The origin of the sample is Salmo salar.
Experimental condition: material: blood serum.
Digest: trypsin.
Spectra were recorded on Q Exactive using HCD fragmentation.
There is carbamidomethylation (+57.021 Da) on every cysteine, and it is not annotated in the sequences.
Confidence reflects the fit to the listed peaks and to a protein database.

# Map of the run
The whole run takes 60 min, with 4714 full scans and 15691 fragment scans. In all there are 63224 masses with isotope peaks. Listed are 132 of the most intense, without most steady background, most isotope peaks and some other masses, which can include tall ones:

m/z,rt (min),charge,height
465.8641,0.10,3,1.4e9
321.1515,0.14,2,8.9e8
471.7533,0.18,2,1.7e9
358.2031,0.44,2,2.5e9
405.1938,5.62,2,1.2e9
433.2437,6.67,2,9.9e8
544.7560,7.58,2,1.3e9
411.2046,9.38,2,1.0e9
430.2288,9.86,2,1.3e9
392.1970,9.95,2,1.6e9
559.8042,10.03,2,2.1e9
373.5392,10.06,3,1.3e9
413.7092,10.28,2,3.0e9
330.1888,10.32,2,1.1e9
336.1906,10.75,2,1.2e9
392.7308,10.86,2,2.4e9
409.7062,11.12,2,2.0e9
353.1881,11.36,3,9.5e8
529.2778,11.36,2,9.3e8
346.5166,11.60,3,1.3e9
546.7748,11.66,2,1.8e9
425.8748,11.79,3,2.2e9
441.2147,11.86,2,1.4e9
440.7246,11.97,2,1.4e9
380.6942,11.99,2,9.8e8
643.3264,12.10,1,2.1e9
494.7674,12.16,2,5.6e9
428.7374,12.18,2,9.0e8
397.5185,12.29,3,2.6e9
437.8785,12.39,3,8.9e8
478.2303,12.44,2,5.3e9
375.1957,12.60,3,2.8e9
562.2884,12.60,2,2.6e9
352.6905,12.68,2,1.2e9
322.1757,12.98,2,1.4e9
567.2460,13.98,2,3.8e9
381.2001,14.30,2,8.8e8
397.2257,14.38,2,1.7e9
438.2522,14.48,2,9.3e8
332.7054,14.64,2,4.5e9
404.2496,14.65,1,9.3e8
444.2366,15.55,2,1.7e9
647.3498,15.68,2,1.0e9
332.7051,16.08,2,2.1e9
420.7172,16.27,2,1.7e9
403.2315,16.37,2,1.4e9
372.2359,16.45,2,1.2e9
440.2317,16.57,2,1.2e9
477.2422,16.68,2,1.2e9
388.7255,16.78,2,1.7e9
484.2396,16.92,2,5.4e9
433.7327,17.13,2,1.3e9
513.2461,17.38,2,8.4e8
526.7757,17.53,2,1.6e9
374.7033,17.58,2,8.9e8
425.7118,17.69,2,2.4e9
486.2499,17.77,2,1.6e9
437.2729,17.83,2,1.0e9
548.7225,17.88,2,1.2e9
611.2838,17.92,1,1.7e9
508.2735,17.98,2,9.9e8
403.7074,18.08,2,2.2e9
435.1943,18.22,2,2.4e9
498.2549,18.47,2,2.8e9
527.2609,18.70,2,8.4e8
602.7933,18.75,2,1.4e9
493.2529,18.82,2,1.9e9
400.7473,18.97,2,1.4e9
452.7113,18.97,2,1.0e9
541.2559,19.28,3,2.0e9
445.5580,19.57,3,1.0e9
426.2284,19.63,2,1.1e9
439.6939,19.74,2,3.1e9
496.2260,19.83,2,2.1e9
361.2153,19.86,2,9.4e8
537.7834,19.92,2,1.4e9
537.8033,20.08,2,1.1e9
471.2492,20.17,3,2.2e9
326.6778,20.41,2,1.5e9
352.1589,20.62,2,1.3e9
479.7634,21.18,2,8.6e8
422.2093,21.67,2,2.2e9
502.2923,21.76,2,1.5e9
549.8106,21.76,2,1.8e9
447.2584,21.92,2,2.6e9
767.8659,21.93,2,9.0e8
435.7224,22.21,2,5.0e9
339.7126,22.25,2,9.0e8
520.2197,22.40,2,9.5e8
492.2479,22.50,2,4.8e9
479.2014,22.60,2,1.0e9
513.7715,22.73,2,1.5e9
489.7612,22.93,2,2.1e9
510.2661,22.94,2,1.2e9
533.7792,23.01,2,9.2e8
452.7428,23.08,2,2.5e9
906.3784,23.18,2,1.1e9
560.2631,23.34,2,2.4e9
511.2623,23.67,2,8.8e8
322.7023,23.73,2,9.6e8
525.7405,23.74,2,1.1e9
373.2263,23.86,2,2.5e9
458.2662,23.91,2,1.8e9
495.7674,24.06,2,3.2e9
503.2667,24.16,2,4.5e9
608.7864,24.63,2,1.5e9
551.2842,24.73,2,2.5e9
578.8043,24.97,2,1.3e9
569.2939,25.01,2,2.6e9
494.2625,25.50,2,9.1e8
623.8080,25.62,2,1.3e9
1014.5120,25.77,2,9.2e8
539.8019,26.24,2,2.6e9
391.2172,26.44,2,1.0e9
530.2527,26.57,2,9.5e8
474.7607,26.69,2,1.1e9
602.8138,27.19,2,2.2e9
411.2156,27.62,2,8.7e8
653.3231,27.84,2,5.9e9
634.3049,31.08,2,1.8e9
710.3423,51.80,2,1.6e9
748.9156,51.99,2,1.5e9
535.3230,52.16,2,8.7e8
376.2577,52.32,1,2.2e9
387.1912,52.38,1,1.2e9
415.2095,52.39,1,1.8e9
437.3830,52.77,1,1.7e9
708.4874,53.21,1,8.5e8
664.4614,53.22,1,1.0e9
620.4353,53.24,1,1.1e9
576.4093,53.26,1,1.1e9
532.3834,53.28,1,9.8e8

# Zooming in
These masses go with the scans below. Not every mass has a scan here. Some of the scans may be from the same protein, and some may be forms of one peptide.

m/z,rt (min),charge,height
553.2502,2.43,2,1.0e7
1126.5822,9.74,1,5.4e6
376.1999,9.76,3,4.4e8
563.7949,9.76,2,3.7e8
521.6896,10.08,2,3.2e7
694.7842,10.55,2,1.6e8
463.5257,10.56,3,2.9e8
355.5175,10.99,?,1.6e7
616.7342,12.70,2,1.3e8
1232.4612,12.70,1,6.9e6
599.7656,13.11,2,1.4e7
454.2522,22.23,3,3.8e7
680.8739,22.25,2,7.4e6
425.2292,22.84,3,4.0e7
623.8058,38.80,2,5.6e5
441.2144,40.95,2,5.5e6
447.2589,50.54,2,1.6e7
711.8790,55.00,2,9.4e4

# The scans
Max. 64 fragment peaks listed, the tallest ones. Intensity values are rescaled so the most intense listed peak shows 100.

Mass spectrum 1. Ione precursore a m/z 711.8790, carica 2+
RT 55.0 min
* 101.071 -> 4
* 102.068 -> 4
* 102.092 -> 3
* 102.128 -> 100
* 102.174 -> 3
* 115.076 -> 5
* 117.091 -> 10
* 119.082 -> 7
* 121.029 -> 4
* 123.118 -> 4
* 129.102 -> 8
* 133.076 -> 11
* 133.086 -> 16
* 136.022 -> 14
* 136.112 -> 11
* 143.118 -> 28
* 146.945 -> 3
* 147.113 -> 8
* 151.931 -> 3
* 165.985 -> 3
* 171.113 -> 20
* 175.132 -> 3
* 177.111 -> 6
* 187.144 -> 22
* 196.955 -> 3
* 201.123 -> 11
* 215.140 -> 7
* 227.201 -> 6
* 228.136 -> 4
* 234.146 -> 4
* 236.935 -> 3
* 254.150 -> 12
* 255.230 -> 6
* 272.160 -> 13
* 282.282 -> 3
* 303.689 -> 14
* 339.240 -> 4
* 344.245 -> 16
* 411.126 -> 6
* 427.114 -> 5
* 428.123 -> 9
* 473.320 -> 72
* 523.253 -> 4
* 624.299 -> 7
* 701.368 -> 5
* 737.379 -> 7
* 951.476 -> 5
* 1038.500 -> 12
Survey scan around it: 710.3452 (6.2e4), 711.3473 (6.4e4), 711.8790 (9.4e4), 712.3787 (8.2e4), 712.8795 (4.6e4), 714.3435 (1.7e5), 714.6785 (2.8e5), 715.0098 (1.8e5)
Ion assignments:
129.102	y1-H2O
143.118	a2
147.113	y1
171.113	b2
234.146	y2
254.150	b3-H2O
272.160	b3
523.253	y5
624.299	y6
737.379	y7
951.476	y9
1038.500	y10
Proposed sequence: AVTISDVITSMASK, probability 99%
From: Complement C3 (LOC106595495, A0A1S3QRL5)

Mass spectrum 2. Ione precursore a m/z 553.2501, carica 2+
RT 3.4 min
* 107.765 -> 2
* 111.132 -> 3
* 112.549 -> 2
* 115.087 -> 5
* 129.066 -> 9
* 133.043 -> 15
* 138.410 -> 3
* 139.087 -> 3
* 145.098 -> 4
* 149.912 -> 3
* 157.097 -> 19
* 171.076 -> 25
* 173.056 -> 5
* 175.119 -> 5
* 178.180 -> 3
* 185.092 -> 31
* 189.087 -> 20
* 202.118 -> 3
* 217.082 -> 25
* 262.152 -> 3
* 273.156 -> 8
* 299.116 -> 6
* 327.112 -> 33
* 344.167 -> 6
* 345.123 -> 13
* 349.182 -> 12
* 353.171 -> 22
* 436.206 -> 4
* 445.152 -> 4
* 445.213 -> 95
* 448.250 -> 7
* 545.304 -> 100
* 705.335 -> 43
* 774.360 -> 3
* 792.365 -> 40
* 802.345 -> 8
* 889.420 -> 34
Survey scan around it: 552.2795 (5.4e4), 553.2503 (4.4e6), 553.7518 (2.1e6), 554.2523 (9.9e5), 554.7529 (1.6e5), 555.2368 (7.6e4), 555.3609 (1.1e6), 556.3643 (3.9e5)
Ion assignments:
133.043	immonium C(cam)
157.097	int(PS-CO)
175.119	y1
185.092	int(PS)
189.087	a2
217.082	b2
262.152	y2
273.156	y5(2+)
327.112	int(PSC-H2O)
344.167	y6-H2O(2+)
345.123	int(PSC)
349.182	y3
353.171	y6(2+)
436.206	y8-H2O(2+)
445.213	y8(2+)
448.250	y4
545.304	y5
705.335	y6
774.360	y7-H2O
792.365	y7
889.420	y8
Proposed sequence: TDPSCPVSSR, probability 99%
From: Complement C3 (LOC106595495, A0A1S3QRL5)

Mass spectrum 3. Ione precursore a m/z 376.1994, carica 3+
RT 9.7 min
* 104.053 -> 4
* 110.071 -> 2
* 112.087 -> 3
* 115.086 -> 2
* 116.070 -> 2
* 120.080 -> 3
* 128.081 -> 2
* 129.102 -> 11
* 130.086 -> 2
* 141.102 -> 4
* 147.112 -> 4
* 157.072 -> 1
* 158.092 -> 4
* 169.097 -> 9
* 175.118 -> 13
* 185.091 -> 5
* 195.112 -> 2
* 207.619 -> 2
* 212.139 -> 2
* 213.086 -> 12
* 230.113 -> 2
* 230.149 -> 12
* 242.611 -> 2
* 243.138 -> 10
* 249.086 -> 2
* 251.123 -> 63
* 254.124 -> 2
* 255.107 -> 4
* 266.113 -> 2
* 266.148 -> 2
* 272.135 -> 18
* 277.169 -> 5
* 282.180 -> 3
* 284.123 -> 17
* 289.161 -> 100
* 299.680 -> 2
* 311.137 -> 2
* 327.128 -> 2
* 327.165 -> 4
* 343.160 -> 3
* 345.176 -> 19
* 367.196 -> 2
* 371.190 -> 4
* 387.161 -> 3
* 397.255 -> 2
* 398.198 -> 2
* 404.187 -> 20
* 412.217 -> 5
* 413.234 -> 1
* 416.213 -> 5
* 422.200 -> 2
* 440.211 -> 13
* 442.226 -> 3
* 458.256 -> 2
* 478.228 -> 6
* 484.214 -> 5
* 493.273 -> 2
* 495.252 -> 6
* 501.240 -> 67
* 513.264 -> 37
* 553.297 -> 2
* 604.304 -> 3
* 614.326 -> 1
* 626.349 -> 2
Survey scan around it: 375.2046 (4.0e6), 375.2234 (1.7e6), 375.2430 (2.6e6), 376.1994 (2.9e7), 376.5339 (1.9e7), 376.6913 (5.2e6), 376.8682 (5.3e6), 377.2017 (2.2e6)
Ion assignments:
112.087	immonium R-NH3
141.102	int(PA-CO)
158.092	y1-NH3
169.097	int(PA)
175.118	y1
185.091	int(DP-CO)
212.139	b2-H2O
213.086	int(DP)
230.149	b2
242.611	y4-NH3(2+)
251.123	y4(2+)
272.135	y2-NH3
282.180	int(PAI)
284.123	int(DPA)
289.161	y2
327.128	int(PDN)
327.165	b3-H2O
345.176	b3
387.161	y3-NH3
404.187	y3
412.217	int(KDPA)
440.211	int(IPDN)
442.226	b4
484.214	y4-NH3
495.252	b5-H2O
501.240	y4
513.264	b5
614.326	y5
626.349	b6
Proposed sequence: TKDPAIPDNR, probability 99%
From: Complement C3 (LOC106595495, A0A1S3QRL5)

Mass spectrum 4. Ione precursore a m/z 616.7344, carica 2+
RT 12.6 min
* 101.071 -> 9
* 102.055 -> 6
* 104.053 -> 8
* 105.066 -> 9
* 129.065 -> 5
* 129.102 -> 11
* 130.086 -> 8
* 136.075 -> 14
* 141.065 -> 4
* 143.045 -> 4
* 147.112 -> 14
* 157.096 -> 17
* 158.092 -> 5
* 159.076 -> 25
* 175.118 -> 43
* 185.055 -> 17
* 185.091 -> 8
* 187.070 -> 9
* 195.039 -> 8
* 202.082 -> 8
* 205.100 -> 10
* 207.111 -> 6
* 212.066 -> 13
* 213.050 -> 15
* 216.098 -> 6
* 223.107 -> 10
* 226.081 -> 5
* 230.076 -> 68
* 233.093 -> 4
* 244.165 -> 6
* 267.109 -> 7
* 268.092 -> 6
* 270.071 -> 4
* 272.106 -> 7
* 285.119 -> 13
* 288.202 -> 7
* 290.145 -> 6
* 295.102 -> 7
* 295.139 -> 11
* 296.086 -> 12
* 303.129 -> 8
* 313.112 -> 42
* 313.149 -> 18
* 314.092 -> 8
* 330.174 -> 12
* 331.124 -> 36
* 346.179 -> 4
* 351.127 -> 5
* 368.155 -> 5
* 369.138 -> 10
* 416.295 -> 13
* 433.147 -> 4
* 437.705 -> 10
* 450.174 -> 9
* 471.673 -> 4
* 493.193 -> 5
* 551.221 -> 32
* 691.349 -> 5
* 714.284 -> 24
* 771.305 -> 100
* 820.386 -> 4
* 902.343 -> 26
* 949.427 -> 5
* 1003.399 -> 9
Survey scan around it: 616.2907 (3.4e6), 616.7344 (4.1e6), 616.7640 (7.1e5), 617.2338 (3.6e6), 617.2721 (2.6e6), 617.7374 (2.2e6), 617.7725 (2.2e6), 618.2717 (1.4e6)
Ion assignments:
104.053	immonium M
136.075	immonium Y
158.092	y1-NH3
175.118	y1
202.082	a2
205.100	int(TM-CO)
212.066	b2-H2O
213.050	b2-NH3
216.098	int(NT)
230.076	b2
233.093	int(TM)
290.145	y2
303.129	a3
313.112	b3-H2O
331.124	b3
433.147	y3-NH3
450.174	y3
493.193	y8-H2O(2+)
551.221	y4
714.284	y5
771.305	y6
902.343	y7
1003.399	y8
Proposed sequence: DNTMGYTCDR, probability 99%
From: Complement C3 (LOC106595495, A0A1S3QRL5)

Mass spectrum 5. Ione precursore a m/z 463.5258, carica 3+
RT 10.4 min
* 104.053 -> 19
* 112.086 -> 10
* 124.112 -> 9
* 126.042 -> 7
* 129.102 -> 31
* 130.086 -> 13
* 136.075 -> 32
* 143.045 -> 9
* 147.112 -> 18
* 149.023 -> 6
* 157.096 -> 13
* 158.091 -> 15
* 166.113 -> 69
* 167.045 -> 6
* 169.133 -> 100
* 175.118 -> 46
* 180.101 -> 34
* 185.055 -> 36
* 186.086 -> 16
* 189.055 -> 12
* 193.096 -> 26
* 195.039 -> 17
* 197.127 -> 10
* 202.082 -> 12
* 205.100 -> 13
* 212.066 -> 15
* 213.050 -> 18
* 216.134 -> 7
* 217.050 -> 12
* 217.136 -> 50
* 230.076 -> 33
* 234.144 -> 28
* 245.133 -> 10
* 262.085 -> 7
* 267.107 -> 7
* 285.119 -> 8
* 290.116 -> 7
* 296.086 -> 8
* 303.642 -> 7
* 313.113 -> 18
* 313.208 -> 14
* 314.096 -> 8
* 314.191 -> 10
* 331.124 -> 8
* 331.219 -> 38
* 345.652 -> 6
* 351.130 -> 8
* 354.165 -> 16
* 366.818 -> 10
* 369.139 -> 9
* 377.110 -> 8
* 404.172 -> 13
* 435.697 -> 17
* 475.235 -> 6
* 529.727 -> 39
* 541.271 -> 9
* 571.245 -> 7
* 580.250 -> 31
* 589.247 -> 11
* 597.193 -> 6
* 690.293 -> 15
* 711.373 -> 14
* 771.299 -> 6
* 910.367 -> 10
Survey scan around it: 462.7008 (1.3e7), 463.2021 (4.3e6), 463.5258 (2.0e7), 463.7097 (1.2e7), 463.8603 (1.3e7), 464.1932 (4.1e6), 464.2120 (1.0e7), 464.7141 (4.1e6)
Against scan 4, the neutral mass is about 156.10 Da heavier. Shared peaks include scan 4's b2, b3 and y1.
Ion assignments:
104.053	immonium M
112.086	immonium R-NH3
136.075	immonium Y
158.091	y1-NH3
166.113	y2(2+)
175.118	y1
202.082	a2
212.066	b2-H2O
213.050	b2-NH3
230.076	b2
262.085	int(TC)
290.116	int(TMG)
303.642	y4(2+)
313.113	b3-H2O
313.208	y2-H2O
314.096	b3-NH3
314.191	y2-NH3
331.124	b3
331.219	y2
345.652	y5-NH3(2+)
354.165	y5(2+)
377.110	int(TCD)
435.697	y6(2+)
529.727	y8(2+)
571.245	y9-H2O(2+)
580.250	y9(2+)
589.247	y4-NH3
690.293	y5-NH3
Proposed sequence: DNTMGYTCDRR, probability 99%
From: Complement C3 (LOC106595495, A0A1S3QRL5)

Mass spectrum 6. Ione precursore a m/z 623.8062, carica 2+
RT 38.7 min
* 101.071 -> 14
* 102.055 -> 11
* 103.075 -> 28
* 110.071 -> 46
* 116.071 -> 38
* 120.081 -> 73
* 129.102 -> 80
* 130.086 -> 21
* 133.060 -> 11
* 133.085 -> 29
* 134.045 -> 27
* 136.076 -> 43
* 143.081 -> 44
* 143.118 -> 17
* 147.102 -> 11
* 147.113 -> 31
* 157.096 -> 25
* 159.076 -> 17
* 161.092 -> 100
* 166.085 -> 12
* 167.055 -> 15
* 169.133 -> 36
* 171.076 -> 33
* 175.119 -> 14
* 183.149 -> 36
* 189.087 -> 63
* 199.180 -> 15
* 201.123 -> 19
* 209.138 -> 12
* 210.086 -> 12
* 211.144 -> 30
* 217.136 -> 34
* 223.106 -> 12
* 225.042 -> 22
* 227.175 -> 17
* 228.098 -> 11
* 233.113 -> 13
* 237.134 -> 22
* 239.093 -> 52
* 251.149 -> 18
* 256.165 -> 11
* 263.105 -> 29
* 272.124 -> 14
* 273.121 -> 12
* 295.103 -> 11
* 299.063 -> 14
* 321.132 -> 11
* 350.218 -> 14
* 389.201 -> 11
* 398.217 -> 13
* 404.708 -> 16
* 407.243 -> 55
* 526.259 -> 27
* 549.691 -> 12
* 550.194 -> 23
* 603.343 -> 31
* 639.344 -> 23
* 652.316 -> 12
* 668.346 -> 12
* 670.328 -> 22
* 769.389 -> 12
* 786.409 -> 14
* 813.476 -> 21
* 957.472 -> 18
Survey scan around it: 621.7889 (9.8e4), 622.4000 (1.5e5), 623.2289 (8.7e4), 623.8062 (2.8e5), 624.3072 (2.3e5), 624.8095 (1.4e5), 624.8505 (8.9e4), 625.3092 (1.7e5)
Ion assignments:
110.071	immonium H
120.081	immonium F
134.045	y1
161.092	a2
171.076	b2-H2O
189.087	b2
233.113	y2
256.165	int(VGV)
272.124	b3-H2O
350.218	int(LHV)
389.201	y4
398.217	int(FLH)
526.259	y5
639.344	y6
786.409	y7
957.472	b9
Proposed sequence: TSTGNFLHVGVD, probability 99%
From: Complement C3 (LOC106595495, A0A1S3QRL5)

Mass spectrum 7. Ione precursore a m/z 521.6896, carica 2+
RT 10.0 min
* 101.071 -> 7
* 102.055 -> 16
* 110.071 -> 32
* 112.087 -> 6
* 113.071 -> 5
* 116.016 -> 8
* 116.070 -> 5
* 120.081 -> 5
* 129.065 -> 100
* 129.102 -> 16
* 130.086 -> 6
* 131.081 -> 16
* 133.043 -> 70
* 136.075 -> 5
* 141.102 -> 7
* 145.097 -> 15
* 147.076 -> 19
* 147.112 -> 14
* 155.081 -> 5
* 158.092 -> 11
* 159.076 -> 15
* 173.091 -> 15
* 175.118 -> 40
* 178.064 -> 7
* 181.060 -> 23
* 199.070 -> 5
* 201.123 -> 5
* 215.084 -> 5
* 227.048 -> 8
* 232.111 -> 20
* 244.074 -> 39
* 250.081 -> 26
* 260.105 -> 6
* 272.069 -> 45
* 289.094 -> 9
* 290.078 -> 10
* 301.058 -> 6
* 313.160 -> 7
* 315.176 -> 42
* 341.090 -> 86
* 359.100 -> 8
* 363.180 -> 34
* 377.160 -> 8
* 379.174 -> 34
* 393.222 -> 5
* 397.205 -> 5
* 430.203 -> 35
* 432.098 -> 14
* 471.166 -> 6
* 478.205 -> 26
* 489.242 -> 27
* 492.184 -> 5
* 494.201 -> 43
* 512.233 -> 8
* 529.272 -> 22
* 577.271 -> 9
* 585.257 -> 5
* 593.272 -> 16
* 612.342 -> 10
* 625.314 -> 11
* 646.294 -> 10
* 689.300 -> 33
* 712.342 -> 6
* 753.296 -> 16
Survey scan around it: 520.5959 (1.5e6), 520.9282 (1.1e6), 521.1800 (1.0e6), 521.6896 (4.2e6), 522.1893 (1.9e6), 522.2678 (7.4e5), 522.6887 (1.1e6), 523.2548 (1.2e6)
Ion assignments:
102.055	a1
112.087	immonium R-NH3
133.043	immonium C(cam)
158.092	y1-NH3
175.118	y1
272.069	b2-H2O
290.078	b2
315.176	y3-CH4SO
377.160	y6(2+)
379.174	y3
430.203	y4-CH4SO
432.098	b3-H2O
494.201	y4
529.272	y5-CH4SO
593.272	y5
689.300	y6-CH4SO
753.296	y6
Proposed sequence: ECCVDGM[+15.9949]R, probability 99%
From: Complement C3 (LOC106595495, A0A1S3QRL5)

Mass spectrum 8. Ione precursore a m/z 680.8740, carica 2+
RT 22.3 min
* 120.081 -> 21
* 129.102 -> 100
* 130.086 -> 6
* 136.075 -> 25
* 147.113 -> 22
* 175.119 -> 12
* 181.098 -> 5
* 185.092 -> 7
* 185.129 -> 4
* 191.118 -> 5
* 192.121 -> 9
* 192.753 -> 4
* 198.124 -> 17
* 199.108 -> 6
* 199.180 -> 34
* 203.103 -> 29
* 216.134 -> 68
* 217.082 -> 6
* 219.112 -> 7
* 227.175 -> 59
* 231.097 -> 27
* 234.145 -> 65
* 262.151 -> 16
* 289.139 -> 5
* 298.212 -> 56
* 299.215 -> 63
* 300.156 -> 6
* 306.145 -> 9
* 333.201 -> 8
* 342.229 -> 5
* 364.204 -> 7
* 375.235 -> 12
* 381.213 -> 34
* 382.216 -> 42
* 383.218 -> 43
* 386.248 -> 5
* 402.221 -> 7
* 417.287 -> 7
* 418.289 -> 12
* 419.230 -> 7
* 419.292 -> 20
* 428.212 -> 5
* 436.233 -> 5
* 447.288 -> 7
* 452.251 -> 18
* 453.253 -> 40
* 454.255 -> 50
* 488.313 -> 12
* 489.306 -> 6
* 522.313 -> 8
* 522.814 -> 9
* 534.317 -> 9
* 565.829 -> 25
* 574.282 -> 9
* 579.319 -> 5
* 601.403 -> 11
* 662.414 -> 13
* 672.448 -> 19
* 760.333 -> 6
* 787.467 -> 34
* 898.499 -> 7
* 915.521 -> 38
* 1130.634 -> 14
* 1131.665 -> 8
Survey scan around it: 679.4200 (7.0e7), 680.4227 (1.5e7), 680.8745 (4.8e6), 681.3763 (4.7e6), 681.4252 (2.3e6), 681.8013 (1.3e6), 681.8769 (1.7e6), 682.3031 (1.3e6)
Ion assignments:
175.119	y1
203.103	a2
231.097	b2
262.151	y2
298.212	int(ALL)
300.156	int(DAL)
375.235	y3
428.212	b4-H2O
488.313	y4
522.313	y9(2+)
522.814	y9(2+) iso1
565.829	y10(2+)
574.282	b5
601.403	y5
672.448	y6
787.467	y7
898.499	y8-NH3
915.521	y8
Proposed sequence: TESKQDALLLSR, probability 99%
From: Complement C3 (LOC106595495, A0A1S3QRL5)

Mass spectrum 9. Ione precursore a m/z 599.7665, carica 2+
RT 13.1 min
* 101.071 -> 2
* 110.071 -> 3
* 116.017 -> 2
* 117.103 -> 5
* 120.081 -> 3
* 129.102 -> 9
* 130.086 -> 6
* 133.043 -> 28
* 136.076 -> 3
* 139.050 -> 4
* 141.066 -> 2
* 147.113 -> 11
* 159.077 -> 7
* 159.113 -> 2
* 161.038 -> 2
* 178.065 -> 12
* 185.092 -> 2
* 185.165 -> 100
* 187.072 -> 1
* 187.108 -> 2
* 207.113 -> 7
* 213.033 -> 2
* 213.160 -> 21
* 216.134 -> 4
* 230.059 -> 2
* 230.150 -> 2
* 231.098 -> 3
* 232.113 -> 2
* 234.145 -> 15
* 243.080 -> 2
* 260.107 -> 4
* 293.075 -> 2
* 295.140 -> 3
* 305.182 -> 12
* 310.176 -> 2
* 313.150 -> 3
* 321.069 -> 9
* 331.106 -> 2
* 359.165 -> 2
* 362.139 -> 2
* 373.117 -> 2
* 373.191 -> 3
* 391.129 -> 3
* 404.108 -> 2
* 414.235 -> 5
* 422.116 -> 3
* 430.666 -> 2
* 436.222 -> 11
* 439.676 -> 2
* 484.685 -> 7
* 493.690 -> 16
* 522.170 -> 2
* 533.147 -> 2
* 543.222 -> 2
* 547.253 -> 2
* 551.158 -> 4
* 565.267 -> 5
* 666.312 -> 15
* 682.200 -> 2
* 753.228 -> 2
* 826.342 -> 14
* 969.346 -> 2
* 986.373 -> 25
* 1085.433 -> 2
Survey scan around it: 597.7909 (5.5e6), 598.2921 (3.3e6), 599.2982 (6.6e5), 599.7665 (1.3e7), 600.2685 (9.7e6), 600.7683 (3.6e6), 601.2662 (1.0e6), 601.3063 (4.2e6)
Ion assignments:
129.102	y1-H2O
130.086	y1-NH3
133.043	immonium C(cam)
141.066	int(AS-H2O)
147.113	y1
159.077	int(AS)
185.165	a2
213.160	b2
216.134	y2-H2O
231.098	int(TE)
232.113	int(VC-CO)
234.145	y2
260.107	int(VC)
293.075	int(CC-CO)
305.182	y3
321.069	int(CC)
362.139	int(TEM)
373.117	int(CTE-H2O)
373.191	b3
391.129	int(CTE)
404.108	int(CCT-H2O)
422.116	int(CCT)
436.222	y4
484.685	y8-H2O(2+)
493.690	y8(2+)
522.170	int(CTEM)
543.222	y9(2+)
547.253	y5-H2O
551.158	int(CCTE)
565.267	y5
666.312	y6
826.342	y7
969.346	y8-NH3
986.373	y8
1085.433	y9
Proposed sequence: LVCCTEMASK, probability 99%
From: Complement C3 (LOC106595495, A0A1S3QRL5)

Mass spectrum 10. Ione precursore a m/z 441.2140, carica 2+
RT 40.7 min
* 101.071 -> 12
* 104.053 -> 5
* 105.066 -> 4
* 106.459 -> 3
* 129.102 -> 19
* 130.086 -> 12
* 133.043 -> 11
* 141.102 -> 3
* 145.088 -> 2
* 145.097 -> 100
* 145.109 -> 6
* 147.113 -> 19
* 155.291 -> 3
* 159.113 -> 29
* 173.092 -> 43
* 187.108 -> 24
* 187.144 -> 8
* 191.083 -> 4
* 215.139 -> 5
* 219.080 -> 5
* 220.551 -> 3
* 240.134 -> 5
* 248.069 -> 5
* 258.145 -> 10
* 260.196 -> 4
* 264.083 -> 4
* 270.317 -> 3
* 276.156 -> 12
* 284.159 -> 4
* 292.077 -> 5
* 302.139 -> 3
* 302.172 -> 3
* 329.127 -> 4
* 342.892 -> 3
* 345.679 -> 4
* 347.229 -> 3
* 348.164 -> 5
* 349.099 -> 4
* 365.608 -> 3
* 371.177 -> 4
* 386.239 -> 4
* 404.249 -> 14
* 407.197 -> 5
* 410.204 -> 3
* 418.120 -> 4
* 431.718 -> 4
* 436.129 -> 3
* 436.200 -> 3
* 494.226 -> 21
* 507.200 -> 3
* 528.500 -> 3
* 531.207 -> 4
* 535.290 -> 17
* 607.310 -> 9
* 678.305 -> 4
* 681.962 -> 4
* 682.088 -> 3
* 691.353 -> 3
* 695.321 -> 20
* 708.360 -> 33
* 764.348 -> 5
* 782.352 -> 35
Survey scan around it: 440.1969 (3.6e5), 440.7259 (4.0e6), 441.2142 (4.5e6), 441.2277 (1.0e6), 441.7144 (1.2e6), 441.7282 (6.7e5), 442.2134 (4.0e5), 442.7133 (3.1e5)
Ion assignments:
104.053	immonium M
129.102	y1-H2O
130.086	y1-NH3
133.043	immonium C(cam)
147.113	y1
159.113	a2
187.108	b2
240.134	int(GSL-H2O)
258.145	int(GSL)
260.196	y2
329.127	b3-H2O
347.229	y3
348.164	y6(2+)
349.099	int(CMG)
386.239	y4-H2O
404.249	y4
436.129	int(SCMG)
535.290	y5
695.321	y6
764.348	y7-H2O
782.352	y7
Proposed sequence: VSCMGSLK, probability 99%
From: Complement C3 (LOC106595495, A0A1S3QRL5)
Looks chimeric with: TATLSMEK (2+, m/z 440.73): b2 173.092, y2 276.156, y3 407.197, y4 494.226, y5 607.310, y6 708.360

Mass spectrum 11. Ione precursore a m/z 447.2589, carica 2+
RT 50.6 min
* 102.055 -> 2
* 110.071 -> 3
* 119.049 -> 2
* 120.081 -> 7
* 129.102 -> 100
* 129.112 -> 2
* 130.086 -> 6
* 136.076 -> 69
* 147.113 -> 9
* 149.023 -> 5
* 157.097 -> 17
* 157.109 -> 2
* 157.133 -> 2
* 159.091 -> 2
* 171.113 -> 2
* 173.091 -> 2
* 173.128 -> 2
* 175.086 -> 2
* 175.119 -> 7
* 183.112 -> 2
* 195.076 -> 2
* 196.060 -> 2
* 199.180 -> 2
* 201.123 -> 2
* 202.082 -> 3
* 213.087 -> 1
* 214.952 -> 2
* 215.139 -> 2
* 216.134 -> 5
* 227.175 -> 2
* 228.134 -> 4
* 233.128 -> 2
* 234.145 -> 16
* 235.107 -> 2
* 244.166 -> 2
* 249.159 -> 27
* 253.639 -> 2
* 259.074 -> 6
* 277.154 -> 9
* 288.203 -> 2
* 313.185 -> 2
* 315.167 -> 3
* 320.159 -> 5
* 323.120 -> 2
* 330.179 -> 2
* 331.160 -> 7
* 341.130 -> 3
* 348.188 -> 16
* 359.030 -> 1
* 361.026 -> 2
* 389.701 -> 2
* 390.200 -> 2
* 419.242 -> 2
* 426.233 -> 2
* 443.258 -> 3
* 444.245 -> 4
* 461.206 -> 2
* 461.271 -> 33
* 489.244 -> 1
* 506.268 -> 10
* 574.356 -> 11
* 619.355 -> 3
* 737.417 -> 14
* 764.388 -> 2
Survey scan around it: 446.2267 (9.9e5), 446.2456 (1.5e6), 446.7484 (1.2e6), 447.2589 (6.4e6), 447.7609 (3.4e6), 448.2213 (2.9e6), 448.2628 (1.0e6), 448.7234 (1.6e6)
Ion assignments:
129.102	a2
130.086	y1-NH3
136.076	immonium Y
147.113	y1
157.097	b2
199.180	int(IL-CO)
202.082	int(NS)
216.134	y2-H2O
227.175	int(IL)
228.134	int(LN)
234.145	y2
249.159	int(YI-CO)
277.154	int(YI)
315.167	int(LNS)
320.159	b3
330.179	y3-H2O
331.160	y3-NH3
348.188	y3
443.258	y4-H2O
444.245	y4-NH3
461.271	y4
574.356	y5
737.417	y6
Proposed sequence: GVYILNSK, probability 99%
From: Complement C3 (LOC106595495, A0A1S3QRL5)

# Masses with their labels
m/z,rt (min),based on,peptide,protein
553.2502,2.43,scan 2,TDPSCPVSSR,Complement C3 (A0A1S3QRL5)
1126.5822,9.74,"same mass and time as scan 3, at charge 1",TKDPAIPDNR,Complement C3 (A0A1S3QRL5)
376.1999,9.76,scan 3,TKDPAIPDNR,Complement C3 (A0A1S3QRL5)
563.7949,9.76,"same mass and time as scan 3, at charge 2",TKDPAIPDNR,Complement C3 (A0A1S3QRL5)
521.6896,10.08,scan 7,ECCVDGM[+15.9949]R,Complement C3 (A0A1S3QRL5)
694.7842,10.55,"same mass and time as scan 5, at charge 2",DNTMGYTCDRR,Complement C3 (A0A1S3QRL5)
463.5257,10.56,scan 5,DNTMGYTCDRR,Complement C3 (A0A1S3QRL5)
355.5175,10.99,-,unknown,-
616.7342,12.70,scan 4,DNTMGYTCDR,Complement C3 (A0A1S3QRL5)
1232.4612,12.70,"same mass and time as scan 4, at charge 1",DNTMGYTCDR,Complement C3 (A0A1S3QRL5)
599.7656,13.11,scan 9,LVCCTEMASK,Complement C3 (A0A1S3QRL5)
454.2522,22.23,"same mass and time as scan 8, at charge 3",TESKQDALLLSR,Complement C3 (A0A1S3QRL5)
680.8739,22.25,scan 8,TESKQDALLLSR,Complement C3 (A0A1S3QRL5)
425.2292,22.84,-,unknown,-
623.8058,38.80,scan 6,TSTGNFLHVGVD,Complement C3 (A0A1S3QRL5)
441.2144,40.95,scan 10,VSCMGSLK,Complement C3 (A0A1S3QRL5)
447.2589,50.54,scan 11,GVYILNSK,Complement C3 (A0A1S3QRL5)
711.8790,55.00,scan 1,AVTISDVITSMASK,Complement C3 (A0A1S3QRL5)

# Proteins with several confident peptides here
- Scans 1, 2, 3, 4, 5, 6, 7, 8, 9, 10 and 11: 11 peptides of Complement C3 (LOC106595495, A0A1S3QRL5). These scans cover residues 438-447, 460-471, 559-566, 602-609, 659-668, 672-685, 692-710, 725-734 and 736-747 of its 1664 residues.